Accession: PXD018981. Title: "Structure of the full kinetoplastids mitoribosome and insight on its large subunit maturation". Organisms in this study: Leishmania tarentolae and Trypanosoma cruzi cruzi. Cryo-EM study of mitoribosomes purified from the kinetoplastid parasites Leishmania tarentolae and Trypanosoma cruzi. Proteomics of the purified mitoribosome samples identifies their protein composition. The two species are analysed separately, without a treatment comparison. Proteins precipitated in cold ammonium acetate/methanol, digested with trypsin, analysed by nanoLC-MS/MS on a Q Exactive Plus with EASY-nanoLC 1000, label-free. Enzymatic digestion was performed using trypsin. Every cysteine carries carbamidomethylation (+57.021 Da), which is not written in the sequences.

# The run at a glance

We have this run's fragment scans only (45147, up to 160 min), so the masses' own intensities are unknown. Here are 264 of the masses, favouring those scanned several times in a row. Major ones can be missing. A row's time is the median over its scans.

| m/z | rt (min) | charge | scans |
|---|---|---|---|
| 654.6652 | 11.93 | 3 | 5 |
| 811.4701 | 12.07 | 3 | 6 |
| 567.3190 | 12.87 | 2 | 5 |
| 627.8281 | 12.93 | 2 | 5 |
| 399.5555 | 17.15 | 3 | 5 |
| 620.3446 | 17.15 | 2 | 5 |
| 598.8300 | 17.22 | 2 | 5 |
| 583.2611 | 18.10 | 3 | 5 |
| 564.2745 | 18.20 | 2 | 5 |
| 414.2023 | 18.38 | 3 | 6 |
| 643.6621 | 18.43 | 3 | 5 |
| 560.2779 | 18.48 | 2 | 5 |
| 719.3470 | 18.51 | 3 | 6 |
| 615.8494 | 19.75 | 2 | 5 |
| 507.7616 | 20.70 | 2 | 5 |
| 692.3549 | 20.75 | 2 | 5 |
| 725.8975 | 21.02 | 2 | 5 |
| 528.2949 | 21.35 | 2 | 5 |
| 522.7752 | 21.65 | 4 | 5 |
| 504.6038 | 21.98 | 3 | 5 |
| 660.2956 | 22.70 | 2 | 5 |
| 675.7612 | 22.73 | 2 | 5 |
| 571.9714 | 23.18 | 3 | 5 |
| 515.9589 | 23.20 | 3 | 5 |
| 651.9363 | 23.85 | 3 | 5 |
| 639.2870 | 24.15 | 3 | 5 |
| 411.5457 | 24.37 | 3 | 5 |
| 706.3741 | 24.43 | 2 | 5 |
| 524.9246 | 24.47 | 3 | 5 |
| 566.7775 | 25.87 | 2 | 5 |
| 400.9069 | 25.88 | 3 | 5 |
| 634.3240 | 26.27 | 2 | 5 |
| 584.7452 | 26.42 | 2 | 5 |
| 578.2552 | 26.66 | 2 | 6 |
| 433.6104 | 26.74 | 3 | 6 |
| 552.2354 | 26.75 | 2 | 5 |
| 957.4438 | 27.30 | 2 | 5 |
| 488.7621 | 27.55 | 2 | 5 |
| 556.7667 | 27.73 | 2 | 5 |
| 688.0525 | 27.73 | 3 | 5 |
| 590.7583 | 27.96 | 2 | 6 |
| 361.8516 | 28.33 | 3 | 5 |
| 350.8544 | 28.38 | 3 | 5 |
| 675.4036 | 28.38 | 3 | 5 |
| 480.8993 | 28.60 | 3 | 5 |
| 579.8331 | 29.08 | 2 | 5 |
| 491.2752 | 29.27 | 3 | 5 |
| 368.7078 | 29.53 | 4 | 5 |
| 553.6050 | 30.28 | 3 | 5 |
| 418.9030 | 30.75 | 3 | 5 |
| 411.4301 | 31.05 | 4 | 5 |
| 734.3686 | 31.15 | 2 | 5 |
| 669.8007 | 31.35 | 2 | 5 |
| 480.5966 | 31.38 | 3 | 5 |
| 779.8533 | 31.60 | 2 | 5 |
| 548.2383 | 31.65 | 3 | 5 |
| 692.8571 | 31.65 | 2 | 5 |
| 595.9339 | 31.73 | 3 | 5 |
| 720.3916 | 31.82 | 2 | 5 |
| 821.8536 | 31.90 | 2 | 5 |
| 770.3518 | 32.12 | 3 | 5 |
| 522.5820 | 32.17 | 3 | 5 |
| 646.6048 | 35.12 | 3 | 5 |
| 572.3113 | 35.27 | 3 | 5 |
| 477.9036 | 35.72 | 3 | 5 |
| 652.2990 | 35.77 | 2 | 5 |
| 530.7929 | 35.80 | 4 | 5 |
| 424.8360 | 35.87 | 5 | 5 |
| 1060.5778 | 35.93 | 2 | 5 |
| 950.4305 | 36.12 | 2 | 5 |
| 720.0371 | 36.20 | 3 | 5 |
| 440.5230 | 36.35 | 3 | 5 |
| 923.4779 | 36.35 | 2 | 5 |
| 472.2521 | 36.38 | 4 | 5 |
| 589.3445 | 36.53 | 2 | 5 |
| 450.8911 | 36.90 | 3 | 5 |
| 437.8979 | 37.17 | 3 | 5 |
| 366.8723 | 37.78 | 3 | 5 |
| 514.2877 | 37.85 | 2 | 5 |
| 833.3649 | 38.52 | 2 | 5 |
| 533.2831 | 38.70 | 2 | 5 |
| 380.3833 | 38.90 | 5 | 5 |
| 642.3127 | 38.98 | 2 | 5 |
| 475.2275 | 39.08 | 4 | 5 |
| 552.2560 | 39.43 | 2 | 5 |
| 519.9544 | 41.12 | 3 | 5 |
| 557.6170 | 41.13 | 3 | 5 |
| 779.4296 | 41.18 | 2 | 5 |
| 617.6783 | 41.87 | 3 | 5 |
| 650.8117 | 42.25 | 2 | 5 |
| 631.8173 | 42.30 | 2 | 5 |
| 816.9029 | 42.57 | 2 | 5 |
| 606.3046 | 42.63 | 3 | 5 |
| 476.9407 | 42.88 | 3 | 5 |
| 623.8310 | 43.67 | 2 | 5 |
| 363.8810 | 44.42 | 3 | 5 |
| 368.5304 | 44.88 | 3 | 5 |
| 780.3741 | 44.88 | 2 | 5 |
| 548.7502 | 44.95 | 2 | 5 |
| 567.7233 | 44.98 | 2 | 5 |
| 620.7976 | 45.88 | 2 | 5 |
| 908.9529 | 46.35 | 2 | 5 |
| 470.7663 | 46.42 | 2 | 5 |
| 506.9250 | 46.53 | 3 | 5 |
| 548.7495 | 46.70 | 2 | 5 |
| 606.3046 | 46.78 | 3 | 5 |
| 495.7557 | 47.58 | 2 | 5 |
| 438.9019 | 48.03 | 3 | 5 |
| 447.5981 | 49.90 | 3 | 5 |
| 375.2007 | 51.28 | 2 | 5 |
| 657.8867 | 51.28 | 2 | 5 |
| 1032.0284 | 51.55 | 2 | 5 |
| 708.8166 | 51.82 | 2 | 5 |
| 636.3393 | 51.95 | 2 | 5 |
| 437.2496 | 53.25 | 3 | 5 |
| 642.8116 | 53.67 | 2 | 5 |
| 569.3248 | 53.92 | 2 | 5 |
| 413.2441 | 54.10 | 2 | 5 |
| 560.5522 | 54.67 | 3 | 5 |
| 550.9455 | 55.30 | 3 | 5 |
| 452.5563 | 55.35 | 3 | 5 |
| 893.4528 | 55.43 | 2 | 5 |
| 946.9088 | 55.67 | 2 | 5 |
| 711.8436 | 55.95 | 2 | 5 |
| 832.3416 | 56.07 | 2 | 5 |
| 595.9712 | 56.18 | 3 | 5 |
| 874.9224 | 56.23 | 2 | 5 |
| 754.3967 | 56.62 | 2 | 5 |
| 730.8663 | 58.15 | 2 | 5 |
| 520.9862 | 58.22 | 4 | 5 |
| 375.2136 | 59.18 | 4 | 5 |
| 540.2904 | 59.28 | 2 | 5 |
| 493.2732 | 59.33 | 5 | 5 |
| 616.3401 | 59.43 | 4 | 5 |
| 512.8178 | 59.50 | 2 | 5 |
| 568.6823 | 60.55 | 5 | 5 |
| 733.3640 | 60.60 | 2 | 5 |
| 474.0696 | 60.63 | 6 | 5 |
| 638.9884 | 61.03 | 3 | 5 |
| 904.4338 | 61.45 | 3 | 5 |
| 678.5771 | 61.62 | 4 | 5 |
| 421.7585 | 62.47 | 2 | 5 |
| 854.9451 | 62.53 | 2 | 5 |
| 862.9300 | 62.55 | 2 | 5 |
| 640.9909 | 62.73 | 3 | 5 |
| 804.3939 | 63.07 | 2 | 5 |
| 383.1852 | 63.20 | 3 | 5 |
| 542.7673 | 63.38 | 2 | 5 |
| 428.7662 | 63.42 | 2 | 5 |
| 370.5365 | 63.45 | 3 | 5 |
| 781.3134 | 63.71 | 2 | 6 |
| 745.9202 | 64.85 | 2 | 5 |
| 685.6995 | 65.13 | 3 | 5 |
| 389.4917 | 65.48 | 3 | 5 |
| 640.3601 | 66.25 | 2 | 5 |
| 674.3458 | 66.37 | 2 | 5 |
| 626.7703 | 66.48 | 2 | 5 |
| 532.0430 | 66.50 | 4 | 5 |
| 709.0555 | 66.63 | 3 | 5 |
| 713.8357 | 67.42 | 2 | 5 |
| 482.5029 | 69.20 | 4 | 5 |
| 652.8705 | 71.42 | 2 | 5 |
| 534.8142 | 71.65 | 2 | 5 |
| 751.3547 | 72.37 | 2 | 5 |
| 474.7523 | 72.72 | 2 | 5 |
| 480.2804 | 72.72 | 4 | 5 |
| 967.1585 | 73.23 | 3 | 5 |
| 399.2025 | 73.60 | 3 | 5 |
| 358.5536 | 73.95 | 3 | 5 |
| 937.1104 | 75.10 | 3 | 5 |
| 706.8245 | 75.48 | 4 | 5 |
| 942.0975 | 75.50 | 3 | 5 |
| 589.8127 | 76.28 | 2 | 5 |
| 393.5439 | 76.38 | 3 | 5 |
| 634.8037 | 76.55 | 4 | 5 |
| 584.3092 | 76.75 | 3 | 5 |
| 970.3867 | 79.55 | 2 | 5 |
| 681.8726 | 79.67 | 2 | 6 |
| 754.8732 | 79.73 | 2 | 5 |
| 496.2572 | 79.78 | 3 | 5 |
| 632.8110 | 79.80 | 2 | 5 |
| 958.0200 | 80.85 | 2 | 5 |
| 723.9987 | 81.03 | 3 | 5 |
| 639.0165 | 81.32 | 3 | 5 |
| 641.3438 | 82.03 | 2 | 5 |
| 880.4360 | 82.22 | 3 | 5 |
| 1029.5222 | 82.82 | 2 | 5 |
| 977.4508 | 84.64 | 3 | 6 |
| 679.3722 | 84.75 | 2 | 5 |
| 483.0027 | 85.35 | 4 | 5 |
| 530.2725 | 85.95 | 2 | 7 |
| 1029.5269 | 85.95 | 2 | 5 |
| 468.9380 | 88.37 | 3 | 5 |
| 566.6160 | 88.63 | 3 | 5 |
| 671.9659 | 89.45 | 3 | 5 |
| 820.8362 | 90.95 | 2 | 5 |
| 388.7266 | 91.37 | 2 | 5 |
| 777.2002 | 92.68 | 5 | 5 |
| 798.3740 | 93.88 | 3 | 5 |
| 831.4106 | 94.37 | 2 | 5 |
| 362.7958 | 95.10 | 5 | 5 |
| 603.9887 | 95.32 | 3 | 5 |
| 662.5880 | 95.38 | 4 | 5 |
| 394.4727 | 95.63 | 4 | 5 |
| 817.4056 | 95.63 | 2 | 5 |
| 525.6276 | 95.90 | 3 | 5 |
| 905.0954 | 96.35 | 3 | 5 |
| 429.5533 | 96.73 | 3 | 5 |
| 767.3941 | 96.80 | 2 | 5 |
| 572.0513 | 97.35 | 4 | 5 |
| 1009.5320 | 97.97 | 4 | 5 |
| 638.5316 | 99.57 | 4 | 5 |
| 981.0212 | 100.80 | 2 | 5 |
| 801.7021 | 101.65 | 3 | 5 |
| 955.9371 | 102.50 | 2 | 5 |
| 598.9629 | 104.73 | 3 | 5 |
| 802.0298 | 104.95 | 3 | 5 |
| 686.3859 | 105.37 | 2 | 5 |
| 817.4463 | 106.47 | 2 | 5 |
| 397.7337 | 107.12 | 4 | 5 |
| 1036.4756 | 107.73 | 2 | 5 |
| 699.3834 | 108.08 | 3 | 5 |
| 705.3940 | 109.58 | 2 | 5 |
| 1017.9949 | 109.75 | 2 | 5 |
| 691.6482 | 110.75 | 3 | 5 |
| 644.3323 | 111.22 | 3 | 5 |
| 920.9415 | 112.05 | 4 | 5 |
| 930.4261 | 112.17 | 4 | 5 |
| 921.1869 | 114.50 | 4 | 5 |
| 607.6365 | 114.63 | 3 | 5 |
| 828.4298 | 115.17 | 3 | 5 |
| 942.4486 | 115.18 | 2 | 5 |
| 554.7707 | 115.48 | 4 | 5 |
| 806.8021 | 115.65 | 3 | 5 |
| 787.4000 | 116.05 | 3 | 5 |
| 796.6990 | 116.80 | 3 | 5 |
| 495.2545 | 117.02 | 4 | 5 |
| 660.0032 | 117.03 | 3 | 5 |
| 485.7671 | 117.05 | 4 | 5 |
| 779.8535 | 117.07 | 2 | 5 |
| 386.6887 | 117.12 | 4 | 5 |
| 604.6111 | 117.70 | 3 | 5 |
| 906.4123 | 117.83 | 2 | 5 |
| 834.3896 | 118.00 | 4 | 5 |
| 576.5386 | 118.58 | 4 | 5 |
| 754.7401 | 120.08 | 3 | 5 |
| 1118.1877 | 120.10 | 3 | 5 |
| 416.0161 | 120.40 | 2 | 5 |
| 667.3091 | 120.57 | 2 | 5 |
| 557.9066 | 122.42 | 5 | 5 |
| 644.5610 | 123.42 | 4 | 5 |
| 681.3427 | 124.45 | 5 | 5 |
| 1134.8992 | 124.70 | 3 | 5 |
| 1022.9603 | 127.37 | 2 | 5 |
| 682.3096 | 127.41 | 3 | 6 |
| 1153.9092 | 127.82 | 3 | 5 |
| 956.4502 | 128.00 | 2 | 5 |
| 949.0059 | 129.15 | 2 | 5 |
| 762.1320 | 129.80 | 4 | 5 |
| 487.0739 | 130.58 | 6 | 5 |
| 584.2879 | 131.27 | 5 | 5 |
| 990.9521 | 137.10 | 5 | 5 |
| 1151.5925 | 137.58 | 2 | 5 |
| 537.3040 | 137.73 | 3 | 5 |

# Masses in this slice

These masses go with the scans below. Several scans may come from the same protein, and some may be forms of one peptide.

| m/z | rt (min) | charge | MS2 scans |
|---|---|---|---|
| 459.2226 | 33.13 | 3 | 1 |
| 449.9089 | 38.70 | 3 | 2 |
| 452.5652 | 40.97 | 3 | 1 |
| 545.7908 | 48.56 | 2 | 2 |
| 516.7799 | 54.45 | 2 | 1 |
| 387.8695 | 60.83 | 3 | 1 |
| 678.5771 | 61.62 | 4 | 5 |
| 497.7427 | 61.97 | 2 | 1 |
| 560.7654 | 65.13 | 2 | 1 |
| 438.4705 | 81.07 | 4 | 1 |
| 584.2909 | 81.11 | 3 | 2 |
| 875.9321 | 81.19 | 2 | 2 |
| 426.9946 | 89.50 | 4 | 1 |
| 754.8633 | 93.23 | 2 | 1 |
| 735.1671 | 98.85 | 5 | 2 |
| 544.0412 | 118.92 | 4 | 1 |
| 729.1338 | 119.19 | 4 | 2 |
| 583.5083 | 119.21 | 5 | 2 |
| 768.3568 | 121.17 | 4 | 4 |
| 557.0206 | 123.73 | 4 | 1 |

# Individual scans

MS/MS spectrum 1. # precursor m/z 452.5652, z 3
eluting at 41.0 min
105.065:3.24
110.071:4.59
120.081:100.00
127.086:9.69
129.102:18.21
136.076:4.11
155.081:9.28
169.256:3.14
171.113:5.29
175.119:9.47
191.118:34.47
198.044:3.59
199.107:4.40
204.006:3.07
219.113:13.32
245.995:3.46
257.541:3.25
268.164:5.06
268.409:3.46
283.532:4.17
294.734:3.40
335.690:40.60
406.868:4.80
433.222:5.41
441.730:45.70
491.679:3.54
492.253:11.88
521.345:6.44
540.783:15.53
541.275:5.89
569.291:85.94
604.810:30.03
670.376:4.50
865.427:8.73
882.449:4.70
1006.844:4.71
Proposed sequence: FAGPTPDQPRNR
Match confidence: 0.99
Protein: 30S Ribosomal protein S17 (ECC02_001323, A0A7J6YG11, Trypanosoma cruzi)
Explained peaks: 175.119 (y1), 670.376 (y5), 335.690 (y5^2), 882.449 (y7), 441.730 (y7^2), 492.253 (y8^2), 540.783 (y9^2), 569.291 (y10^2), 604.810 (y11^2), 219.113 (b2), 865.427 (y7-17), 433.222 (y7-17^2), 191.118 (a2), 127.086 (int. GP-28), 155.081 (int. GP), 171.113 (int. PT-28), 199.107 (int. PT), 120.081 (imm. F)

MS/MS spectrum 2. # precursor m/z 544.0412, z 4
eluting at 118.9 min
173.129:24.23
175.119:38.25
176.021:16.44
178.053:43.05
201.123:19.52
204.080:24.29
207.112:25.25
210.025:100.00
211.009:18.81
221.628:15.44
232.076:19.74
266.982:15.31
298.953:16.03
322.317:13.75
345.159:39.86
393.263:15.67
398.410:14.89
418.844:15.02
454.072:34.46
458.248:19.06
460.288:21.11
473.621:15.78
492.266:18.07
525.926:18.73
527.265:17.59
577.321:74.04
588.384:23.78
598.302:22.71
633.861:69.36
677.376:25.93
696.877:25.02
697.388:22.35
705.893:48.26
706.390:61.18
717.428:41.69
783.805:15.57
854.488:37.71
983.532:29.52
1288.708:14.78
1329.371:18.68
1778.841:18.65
Proposed sequence: CALLASFGSLGIEHEKLATR
Match confidence: 0.99
Protein: RNA-editing substrate-binding complex 6 protein domain-containing protein (ECC02_010402, A0A7J6XS10, Trypanosoma cruzi)
Explained peaks: 175.119 (y1), 460.288 (y4), 588.384 (y5), 717.428 (y6), 854.488 (y7), 983.532 (y8), 492.266 (y8^2), 577.321 (y10^2), 633.861 (y11^2), 677.376 (y12^2), 705.893 (y13^2), 232.076 (b2), 345.159 (b3), 458.248 (b4), 696.877 (y13-18^2), 697.388 (y13-17^2), 598.302 (b6-18), 204.080 (a2), 173.129 (int. SL-28), 201.123 (int. SL), 706.390 (y13^2 iso1)

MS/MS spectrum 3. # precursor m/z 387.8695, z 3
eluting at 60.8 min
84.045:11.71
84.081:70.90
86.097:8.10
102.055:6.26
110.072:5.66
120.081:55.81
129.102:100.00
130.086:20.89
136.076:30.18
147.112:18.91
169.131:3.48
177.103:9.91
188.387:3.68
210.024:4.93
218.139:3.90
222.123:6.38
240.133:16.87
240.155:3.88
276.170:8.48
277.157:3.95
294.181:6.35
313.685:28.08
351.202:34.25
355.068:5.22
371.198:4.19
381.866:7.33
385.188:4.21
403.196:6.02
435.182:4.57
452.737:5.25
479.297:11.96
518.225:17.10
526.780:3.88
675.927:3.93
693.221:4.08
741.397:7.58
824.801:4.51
Proposed sequence: EKYDFKGFK
Match confidence: 0.99
Protein: 30S Ribosomal protein S17 (ECC02_001323, A0A7J6YG11, Trypanosoma cruzi)
Explained peaks: 147.112 (y1), 294.181 (y2), 351.202 (y3), 479.297 (y4), 240.155 (y4^2), 313.685 (y5^2), 741.397 (y6), 371.198 (y6^2), 452.737 (y7^2), 129.102 (y1-18), 130.086 (y1-17), 276.170 (y2-18), 277.157 (y2-17), 240.133 (b2-18), 403.196 (b3-18), 518.225 (b4-18), 102.055 (a1), 381.866 (parent-18^3), 84.045 (imm. E-18), 84.081 (imm. K-17), 120.081 (imm. F), 136.076 (imm. Y)

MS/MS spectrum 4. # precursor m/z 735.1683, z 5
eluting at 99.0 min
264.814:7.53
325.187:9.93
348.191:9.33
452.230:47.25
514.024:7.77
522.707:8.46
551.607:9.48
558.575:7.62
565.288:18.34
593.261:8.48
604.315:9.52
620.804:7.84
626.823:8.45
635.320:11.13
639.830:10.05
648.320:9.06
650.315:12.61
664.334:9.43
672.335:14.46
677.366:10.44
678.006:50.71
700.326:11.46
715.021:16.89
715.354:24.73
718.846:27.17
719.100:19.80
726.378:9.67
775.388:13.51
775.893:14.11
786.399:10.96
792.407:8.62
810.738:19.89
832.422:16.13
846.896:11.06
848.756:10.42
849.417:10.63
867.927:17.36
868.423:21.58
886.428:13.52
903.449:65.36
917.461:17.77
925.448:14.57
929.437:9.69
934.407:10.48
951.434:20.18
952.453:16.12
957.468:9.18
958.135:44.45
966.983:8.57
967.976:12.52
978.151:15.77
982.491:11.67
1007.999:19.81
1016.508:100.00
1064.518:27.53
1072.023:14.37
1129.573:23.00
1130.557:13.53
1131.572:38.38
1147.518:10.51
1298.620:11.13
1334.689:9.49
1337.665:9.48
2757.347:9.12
Proposed sequence: AYLQQHPMDTLITQPTVHITHVEDPESGRETK
Match confidence: 0.90
Protein: a variant or close relative of Uncharacterized protein (ECC02_004567, A0A7J6Y765, Trypanosoma cruzi)
Explained peaks: 677.366 (y6), 903.449 (y8), 452.230 (y8^2), 1147.518 (y10), 867.927 (y15^2), 917.461 (y16^2), 967.976 (y17^2), 1016.508 (y18^2), 678.006 (y18^3), 348.191 (b3), 604.315 (b5), 593.261 (b10^2), 1298.620 (b11), 886.428 (y8-17), 1007.999 (y18-17^2), 1072.023 (y19-17^2), 951.434 (b8-18), 868.423 (y15^2 iso1)

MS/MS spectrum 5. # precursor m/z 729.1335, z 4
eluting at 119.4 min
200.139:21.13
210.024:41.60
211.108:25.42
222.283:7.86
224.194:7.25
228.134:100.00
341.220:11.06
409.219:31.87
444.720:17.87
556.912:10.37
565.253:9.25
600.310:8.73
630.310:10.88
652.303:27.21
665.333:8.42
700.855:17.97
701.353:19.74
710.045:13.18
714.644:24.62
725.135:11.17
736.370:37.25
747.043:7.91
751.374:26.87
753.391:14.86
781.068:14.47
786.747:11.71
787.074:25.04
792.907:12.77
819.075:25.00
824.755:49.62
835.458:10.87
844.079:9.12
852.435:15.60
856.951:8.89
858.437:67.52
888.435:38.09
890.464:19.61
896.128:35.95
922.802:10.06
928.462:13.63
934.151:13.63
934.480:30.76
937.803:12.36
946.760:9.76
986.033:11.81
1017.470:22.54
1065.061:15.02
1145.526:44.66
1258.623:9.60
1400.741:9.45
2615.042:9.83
Proposed sequence: LNLTNTEGTKEKLAAAIQEHVQDAYR
Match confidence: 0.99
Protein: 30S Ribosomal protein S17 (ECC02_001323, A0A7J6YG11, Trypanosoma cruzi)
Explained peaks: 409.219 (y3), 652.303 (y5), 751.374 (y6), 888.435 (y7), 444.720 (y7^2), 1017.470 (y8), 1145.526 (y9), 1258.623 (y10), 665.333 (y11^2), 700.855 (y12^2), 736.370 (y13^2), 792.907 (y14^2), 856.951 (y15^2), 710.045 (y19^3), 786.747 (y21^3), 824.755 (y22^3), 858.437 (y23^3), 896.128 (y24^3), 1400.741 (y25^2), 934.151 (y25^3), 228.134 (b2), 341.220 (b3), 211.108 (b2-17), 200.139 (a2), 701.353 (y12^2 iso1), 934.480 (y25^3 iso1)

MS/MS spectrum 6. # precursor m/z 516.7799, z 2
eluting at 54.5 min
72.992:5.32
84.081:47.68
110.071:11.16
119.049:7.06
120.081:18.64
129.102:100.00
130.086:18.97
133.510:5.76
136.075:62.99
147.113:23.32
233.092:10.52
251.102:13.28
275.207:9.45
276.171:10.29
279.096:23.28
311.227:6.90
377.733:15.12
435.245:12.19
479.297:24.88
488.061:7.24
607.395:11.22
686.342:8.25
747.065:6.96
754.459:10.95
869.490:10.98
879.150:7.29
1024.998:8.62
Proposed sequence: YDFKGFKK
Match confidence: 0.99
Protein: 30S Ribosomal protein S17 (ECC02_001323, A0A7J6YG11, Trypanosoma cruzi)
Explained peaks: 147.113 (y1), 275.207 (y2), 479.297 (y4), 607.395 (y5), 754.459 (y6), 377.733 (y6^2), 869.490 (y7), 435.245 (y7^2), 279.096 (b2), 129.102 (y1-18), 130.086 (y1-17), 251.102 (a2), 276.171 (int. FK), 84.081 (imm. K-17), 120.081 (imm. F), 136.075 (imm. Y)

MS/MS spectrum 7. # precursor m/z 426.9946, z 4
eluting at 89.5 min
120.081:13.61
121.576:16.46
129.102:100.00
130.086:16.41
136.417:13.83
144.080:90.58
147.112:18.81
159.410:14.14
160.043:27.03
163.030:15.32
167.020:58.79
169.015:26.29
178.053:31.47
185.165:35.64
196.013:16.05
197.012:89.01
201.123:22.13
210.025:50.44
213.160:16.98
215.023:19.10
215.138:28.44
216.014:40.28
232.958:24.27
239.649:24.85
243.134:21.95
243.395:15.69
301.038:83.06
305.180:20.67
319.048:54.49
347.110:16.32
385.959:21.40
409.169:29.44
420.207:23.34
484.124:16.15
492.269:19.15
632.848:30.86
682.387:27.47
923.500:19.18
Proposed sequence: VLEVVKNFEKVDASK
Match confidence: 0.99
Protein: Acyl carrier protein (LtaPh_2702800, A0A640KIZ3, Leishmania tarentolae)
Explained peaks: 147.112 (y1), 305.180 (y3), 420.207 (y4), 923.500 (y8), 632.848 (y11^2), 682.387 (y12^2), 213.160 (b2), 129.102 (y1-18), 130.086 (y1-17), 185.165 (a2), 120.081 (imm. F)

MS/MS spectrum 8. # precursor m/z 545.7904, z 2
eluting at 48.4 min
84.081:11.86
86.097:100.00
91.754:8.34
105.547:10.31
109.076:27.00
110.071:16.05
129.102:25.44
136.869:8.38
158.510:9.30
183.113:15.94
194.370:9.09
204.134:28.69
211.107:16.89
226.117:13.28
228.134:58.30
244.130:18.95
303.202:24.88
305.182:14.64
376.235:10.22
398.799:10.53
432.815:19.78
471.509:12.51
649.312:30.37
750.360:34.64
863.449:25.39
Proposed sequence: LNLTNTEGTK
Match confidence: 0.90
Protein: 30S Ribosomal protein S17 (ECC02_001323, A0A7J6YG11, Trypanosoma cruzi)
Explained peaks: 305.182 (y3), 649.312 (y6), 750.360 (y7), 863.449 (y8), 228.134 (b2), 129.102 (y1-18), 211.107 (b2-17), 84.081 (imm. K-17), 86.097 (imm. L/I)

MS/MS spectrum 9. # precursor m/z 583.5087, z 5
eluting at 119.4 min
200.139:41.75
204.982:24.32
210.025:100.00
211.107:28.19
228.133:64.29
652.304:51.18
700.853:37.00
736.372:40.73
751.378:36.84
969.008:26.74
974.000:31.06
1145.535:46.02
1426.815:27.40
The same neutral mass as scan 5, at another charge and at about the same time. The peaks in common include that scan's b2, y5, y6, y9, y12^2 and y13^2.
Proposed sequence: LNLTNTEGTKEKLAAAIQEHVQDAYR
Match confidence: 0.60
Protein: 30S Ribosomal protein S17 (ECC02_001323, A0A7J6YG11, Trypanosoma cruzi), if the peptide is right
Explained peaks: 652.304 (y5), 751.378 (y6), 1145.535 (y9), 700.853 (y12^2), 736.372 (y13^2), 228.133 (b2), 211.107 (b2-17), 200.139 (a2)

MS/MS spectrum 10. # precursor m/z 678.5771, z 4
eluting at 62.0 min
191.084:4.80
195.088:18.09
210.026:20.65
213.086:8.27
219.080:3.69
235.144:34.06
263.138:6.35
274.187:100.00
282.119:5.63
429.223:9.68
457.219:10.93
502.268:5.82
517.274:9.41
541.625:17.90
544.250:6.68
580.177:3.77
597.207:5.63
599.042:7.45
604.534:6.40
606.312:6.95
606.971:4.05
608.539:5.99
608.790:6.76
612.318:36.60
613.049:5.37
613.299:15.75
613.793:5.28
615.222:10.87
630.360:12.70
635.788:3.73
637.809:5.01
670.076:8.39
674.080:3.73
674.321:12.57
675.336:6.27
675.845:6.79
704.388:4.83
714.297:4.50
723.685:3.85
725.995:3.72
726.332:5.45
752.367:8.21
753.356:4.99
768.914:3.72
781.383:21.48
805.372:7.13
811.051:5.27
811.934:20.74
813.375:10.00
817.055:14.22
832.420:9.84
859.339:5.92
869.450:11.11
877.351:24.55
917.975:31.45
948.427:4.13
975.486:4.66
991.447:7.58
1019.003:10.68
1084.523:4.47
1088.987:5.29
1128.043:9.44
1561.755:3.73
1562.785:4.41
Proposed sequence: no reliable match

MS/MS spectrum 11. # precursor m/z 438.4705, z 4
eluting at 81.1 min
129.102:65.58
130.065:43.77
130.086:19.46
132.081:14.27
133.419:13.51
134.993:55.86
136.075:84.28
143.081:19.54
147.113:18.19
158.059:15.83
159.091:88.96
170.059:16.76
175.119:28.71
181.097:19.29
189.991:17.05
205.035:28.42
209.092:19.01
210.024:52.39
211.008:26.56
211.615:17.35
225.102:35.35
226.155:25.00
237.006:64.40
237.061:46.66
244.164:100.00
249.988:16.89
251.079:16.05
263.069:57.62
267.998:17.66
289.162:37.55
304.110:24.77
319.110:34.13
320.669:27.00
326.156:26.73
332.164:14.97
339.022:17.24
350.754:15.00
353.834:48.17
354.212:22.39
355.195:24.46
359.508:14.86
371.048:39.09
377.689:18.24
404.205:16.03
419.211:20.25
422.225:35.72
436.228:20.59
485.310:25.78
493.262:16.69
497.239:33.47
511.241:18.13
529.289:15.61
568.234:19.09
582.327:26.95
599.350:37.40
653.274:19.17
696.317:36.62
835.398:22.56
Proposed sequence: NKKGDEYWMNLQPK
Match confidence: 0.90
Protein: 30S Ribosomal protein S17 (ECC02_001323, A0A7J6YG11, Trypanosoma cruzi)
Explained peaks: 147.113 (y1), 244.164 (y2), 485.310 (y4), 599.350 (y5), 835.398 (b7), 511.241 (b8^2), 129.102 (y1-18), 130.086 (y1-17), 226.155 (y2-18), 355.195 (y3-17), 582.327 (y5-17), 354.212 (b3-17), 136.075 (imm. Y), 159.091 (imm. W)

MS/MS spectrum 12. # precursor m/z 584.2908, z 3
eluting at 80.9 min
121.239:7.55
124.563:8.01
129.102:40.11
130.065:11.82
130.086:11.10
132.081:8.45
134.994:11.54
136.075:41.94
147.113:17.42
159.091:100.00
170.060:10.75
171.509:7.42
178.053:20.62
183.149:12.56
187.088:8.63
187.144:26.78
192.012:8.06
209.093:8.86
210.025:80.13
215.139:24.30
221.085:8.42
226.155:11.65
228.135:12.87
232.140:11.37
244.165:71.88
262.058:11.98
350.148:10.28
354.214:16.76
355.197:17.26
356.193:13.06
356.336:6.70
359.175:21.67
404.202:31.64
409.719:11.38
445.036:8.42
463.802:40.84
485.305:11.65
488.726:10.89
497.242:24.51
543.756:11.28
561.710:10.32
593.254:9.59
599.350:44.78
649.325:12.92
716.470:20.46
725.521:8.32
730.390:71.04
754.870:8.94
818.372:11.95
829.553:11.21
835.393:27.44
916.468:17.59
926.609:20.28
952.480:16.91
The same neutral mass as scan 11, in a different charge state and at about the same time. The peaks in common include scan 11's b7, y1, y2, y4 and y5.
Proposed sequence: NKKGDEYWMNLQPK
Match confidence: 0.99
Protein: 30S Ribosomal protein S17 (ECC02_001323, A0A7J6YG11, Trypanosoma cruzi)
Explained peaks: 147.113 (y1), 244.165 (y2), 485.305 (y4), 599.350 (y5), 730.390 (y6), 916.468 (y7), 754.870 (y12^2), 835.393 (b7), 129.102 (y1-18), 130.086 (y1-17), 226.155 (y2-18), 355.197 (y3-17), 354.214 (b3-17), 818.372 (b7-17), 228.135 (int. NL), 350.148 (int. YW), 356.193 (int. NLQ), 359.175 (int. MNL), 136.075 (imm. Y), 159.091 (imm. W)

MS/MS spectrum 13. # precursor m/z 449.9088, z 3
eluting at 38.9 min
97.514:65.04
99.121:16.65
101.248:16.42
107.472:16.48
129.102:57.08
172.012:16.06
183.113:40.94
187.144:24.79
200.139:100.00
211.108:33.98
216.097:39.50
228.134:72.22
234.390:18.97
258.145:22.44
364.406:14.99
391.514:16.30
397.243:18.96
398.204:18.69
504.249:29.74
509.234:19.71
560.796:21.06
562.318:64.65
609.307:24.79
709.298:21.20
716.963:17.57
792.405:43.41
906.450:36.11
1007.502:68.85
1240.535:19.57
Against scan 8, this peptide measures about 257.14 Da heavier. Recurring here: that scan's b2. Moved by the same mass: scan 8's y3 to 562.318 (y5 here), y6 to 906.450 (y8 here), y7 to 1007.502 (y9 here).
Proposed sequence: LNLTNTEGTKEK
Match confidence: 0.90
Protein: 30S Ribosomal protein S17 (ECC02_001323, A0A7J6YG11, Trypanosoma cruzi)
Explained peaks: 562.318 (y5), 792.405 (y7), 906.450 (y8), 1007.502 (y9), 504.249 (y9^2), 560.796 (y10^2), 228.134 (b2), 129.102 (y1-18), 258.145 (y2-18), 609.307 (y11-17^2), 211.108 (b2-17), 200.139 (a2), 216.097 (int. TN)

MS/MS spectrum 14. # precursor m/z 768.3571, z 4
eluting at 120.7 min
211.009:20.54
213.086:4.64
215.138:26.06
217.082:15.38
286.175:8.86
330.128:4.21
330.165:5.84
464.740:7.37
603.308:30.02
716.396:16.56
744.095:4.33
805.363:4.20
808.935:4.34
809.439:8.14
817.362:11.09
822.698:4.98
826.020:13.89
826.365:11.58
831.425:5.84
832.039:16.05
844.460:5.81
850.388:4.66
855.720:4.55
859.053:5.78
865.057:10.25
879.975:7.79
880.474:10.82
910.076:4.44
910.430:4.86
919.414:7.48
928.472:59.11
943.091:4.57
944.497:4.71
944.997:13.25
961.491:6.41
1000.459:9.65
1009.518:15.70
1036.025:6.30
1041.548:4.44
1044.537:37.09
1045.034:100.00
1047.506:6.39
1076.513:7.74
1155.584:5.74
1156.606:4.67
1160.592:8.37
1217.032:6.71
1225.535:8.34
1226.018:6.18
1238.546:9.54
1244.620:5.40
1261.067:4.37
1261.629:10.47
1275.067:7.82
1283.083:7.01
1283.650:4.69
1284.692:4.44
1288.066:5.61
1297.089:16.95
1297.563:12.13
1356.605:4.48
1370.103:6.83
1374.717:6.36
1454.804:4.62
Proposed sequence: unidentified

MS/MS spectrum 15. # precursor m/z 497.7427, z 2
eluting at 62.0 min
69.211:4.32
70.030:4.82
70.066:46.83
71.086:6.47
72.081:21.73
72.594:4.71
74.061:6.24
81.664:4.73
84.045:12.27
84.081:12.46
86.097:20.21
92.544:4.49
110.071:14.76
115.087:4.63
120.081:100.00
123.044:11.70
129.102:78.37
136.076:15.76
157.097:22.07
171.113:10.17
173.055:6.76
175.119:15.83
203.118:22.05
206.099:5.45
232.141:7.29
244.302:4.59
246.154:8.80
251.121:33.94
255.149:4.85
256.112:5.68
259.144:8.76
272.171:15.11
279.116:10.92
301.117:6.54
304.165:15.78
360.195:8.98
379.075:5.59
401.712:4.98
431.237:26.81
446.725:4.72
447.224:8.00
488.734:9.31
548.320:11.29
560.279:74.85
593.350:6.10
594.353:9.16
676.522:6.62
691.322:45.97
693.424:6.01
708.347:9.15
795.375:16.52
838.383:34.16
Proposed sequence: GVFMEAQGR
Match confidence: 0.99
Protein: RNA-editing substrate-binding complex 6 protein domain-containing protein (ECC02_010402, A0A7J6XS10, Trypanosoma cruzi)
Explained peaks: 175.119 (y1), 232.141 (y2), 360.195 (y3), 431.237 (y4), 560.279 (y5), 691.322 (y6), 838.383 (y7), 157.097 (b2), 304.165 (b3), 129.102 (a2), 488.734 (parent-18^2), 251.121 (int. FM-28), 279.116 (int. FM), 72.081 (imm. V), 84.045 (imm. E-18), 120.081 (imm. F)

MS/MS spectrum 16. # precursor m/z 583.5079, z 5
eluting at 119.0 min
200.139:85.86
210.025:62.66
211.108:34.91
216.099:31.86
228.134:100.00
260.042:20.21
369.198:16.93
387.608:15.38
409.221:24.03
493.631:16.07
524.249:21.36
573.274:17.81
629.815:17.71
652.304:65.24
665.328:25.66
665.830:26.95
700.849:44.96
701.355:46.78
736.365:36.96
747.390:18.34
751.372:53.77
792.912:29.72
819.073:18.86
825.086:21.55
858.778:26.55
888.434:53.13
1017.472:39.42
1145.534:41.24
Same neutral mass as scan 5, in a different charge state and at about the same time. Recurring here: scan 5's y6, y7, y8, y9, y11^2, y12^2, y13^2 and y14^2.
Proposed sequence: LNLTNTEGTKEKLAAAIQEHVQDAYR
Match confidence: 0.99
Protein: 30S Ribosomal protein S17 (ECC02_001323, A0A7J6YG11, Trypanosoma cruzi)
Explained peaks: 409.221 (y3), 524.249 (y4), 652.304 (y5), 751.372 (y6), 888.434 (y7), 1017.472 (y8), 1145.534 (y9), 573.274 (y9^2), 629.815 (y10^2), 665.328 (y11^2), 700.849 (y12^2), 736.365 (y13^2), 792.912 (y14^2), 228.134 (b2), 211.108 (b2-17), 200.139 (a2), 216.099 (int. TN), 665.830 (y11^2 iso1), 701.355 (y12^2 iso1)

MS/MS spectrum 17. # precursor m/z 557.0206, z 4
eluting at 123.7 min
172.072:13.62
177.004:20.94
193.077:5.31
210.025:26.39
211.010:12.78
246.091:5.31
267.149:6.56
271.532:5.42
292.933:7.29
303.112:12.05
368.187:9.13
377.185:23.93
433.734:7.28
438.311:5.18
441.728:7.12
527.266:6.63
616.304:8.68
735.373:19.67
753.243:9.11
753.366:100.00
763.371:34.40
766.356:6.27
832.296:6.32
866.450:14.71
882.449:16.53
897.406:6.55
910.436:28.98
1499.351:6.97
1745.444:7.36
Proposed sequence: SLRDGSFFFGNMLPESHGAR
Match confidence: 0.90
Protein: Tetrapyrrole (Corrin/Porphyrin) Methylase (ECC02_001371, A0A7J6YFX5, Trypanosoma cruzi)
Explained peaks: 527.266 (y5), 753.366 (y7), 377.185 (y7^2), 866.450 (y8), 433.734 (y8^2), 616.304 (b6), 763.371 (b7), 910.436 (b8), 368.187 (y7-18^2), 735.373 (a7), 882.449 (a8), 172.072 (int. GN), 246.091 (int. NM), 303.112 (int. GNM)

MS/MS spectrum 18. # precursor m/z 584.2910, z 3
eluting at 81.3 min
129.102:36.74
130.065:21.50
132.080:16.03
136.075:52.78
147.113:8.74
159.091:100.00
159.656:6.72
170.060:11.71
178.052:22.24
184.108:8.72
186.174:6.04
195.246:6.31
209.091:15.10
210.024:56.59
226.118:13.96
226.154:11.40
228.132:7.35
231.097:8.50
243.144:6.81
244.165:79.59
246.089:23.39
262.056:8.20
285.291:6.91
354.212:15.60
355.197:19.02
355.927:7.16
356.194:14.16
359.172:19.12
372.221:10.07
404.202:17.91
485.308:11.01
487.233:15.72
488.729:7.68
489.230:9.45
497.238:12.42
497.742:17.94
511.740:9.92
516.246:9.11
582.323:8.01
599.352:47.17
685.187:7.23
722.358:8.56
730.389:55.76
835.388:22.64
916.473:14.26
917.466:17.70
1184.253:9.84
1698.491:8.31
Same precursor as scan 12 and at about the same time. Recurring here: scan 12's b7, y1, y2, y4, y5, y6 and y7.
Proposed sequence: NKKGDEYWMNLQPK
Match confidence: 0.99
Protein: 30S Ribosomal protein S17 (ECC02_001323, A0A7J6YG11, Trypanosoma cruzi)
Explained peaks: 147.113 (y1), 244.165 (y2), 372.221 (y3), 485.308 (y4), 599.352 (y5), 730.389 (y6), 916.473 (y7), 243.144 (b2), 835.388 (b7), 129.102 (y1-18), 226.154 (y2-18), 355.197 (y3-17), 582.323 (y5-17), 226.118 (b2-17), 354.212 (b3-17), 228.132 (int. NL), 246.089 (int. MN), 356.194 (int. NLQ), 359.172 (int. MNL), 487.233 (int. MNLQ), 136.075 (imm. Y), 159.091 (imm. W)

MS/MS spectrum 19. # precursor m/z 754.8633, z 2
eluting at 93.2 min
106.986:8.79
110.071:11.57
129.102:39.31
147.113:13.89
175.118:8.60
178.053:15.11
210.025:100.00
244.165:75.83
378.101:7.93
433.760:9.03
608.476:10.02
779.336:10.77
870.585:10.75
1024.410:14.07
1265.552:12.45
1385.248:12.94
Proposed sequence: KGDEYWMNLQPK
Match confidence: 0.90
Protein: 30S Ribosomal protein S17 (ECC02_001323, A0A7J6YG11, Trypanosoma cruzi)
Explained peaks: 147.113 (y1), 244.165 (y2), 779.336 (b6), 1024.410 (b8), 1265.552 (b10), 129.102 (y1-18)

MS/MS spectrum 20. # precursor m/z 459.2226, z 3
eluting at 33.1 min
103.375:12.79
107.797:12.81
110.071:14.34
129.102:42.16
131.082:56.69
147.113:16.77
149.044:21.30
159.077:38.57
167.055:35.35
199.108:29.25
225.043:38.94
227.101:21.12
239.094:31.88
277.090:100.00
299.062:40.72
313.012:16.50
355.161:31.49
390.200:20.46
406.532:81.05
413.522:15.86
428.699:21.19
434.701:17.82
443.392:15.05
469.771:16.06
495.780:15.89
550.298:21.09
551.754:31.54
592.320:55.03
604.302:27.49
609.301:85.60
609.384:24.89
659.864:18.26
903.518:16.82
Proposed sequence: ASPEQMKDVNEK
Match confidence: 0.75
Protein: RNA-editing substrate-binding complex 6 protein domain-containing protein (ECC02_010402, A0A7J6XS10, Trypanosoma cruzi), if the peptide is right
Explained peaks: 147.113 (y1), 390.200 (y3), 604.302 (y5), 609.301 (y10^2), 406.532 (y10^3), 159.077 (b2), 129.102 (y1-18), 131.082 (a2), 355.161 (int. PEQ)

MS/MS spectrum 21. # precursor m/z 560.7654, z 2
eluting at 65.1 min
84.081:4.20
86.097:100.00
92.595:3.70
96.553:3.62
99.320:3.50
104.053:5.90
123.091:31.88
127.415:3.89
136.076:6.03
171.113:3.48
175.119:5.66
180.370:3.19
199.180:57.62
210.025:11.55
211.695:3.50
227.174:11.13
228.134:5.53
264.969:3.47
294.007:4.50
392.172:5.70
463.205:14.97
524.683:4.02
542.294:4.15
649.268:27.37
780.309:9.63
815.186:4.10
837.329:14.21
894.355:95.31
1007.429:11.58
Proposed sequence: LLGGMGEAGCR
Match confidence: 0.99
Protein: SAM-dependent MTase RsmB/NOP-type domain-containing protein (ECC02_001482, A0A7J6YEW3, Trypanosoma cruzi)
Explained peaks: 175.119 (y1), 392.172 (y3), 463.205 (y4), 649.268 (y6), 780.309 (y7), 837.329 (y8), 894.355 (y9), 1007.429 (y10), 227.174 (b2), 199.180 (a2), 171.113 (int. LG), 228.134 (int. LGG), 86.097 (imm. L/I), 104.053 (imm. M)

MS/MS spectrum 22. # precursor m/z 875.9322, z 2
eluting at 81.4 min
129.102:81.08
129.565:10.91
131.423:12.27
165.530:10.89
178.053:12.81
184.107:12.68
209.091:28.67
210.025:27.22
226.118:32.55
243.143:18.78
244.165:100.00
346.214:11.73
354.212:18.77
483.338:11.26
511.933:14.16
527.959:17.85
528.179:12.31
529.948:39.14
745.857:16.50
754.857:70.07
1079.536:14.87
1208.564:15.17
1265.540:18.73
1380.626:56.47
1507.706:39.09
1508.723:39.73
Proposed sequence: NKKGDEYWMNLQPK
Match confidence: 0.90
Protein: 30S Ribosomal protein S17 (ECC02_001323, A0A7J6YG11, Trypanosoma cruzi)
Explained peaks: 244.165 (y2), 1079.536 (y8), 1208.564 (y9), 1380.626 (y11), 1508.723 (y12), 754.857 (y12^2), 243.143 (b2), 1507.706 (b12), 129.102 (y1-18), 745.857 (y12-18^2), 226.118 (b2-17), 354.212 (b3-17)

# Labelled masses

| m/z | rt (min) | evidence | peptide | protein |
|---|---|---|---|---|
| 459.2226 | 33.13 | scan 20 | ASPEQMKDVNEK (uncertain) | RNA-editing substrate-binding complex 6 protein domain-containing protein (A0A7J6XS10), if the peptide is right |
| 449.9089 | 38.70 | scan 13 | LNLTNTEGTKEK | 30S Ribosomal protein S17 (A0A7J6YG11) |
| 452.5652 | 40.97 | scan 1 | FAGPTPDQPRNR | 30S Ribosomal protein S17 (A0A7J6YG11) |
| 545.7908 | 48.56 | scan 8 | LNLTNTEGTK | 30S Ribosomal protein S17 (A0A7J6YG11) |
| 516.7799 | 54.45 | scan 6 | YDFKGFKK | 30S Ribosomal protein S17 (A0A7J6YG11) |
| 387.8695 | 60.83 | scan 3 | EKYDFKGFK | 30S Ribosomal protein S17 (A0A7J6YG11) |
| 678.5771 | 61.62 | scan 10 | no label | - |
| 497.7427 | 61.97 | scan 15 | GVFMEAQGR | RNA-editing substrate-binding complex 6 protein domain-containing protein (A0A7J6XS10) |
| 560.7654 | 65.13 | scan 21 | LLGGMGEAGCR | SAM-dependent MTase RsmB/NOP-type domain-containing protein (A0A7J6YEW3) |
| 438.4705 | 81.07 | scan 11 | NKKGDEYWMNLQPK | 30S Ribosomal protein S17 (A0A7J6YG11) |
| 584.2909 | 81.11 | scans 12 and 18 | NKKGDEYWMNLQPK | 30S Ribosomal protein S17 (A0A7J6YG11) |
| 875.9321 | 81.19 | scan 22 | NKKGDEYWMNLQPK | 30S Ribosomal protein S17 (A0A7J6YG11) |
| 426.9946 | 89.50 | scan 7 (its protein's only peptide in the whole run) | VLEVVKNFEKVDASK | Acyl carrier protein (A0A640KIZ3) (rests on one peptide) |
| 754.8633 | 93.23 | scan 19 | KGDEYWMNLQPK | 30S Ribosomal protein S17 (A0A7J6YG11) |
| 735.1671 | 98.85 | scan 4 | AYLQQHPMDTLITQPTVHITHVEDPESGRETK | a variant or close relative of Uncharacterized protein (A0A7J6Y765) |
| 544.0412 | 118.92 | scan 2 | CALLASFGSLGIEHEKLATR | RNA-editing substrate-binding complex 6 protein domain-containing protein (A0A7J6XS10) |
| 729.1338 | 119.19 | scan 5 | LNLTNTEGTKEKLAAAIQEHVQDAYR | 30S Ribosomal protein S17 (A0A7J6YG11) |
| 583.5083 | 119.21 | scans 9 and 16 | LNLTNTEGTKEKLAAAIQEHVQDAYR | 30S Ribosomal protein S17 (A0A7J6YG11) |
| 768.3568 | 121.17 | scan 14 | no label | - |
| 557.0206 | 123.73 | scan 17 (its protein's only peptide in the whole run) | SLRDGSFFFGNMLPESHGAR | Tetrapyrrole (Corrin/Porphyrin) Methylase (A0A7J6YFX5) (rests on one peptide) |

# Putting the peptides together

- Scans 1, 3, 5, 6, 8, 11, 12, 13, 16, 18, 19 and 22: 8 peptides of 30S Ribosomal protein S17 (ECC02_001323, A0A7J6YG11, Trypanosoma cruzi). These scans cover residues 198-235 and 284-307 of its 309 residues. Scan 9 may belong here too.
- Scans 2 and 15: 2 peptides of RNA-editing substrate-binding complex 6 protein domain-containing protein (ECC02_010402, A0A7J6XS10, Trypanosoma cruzi). These scans cover residues 503-511 and 963-982 of its 1127 residues. Scan 20 may belong here too.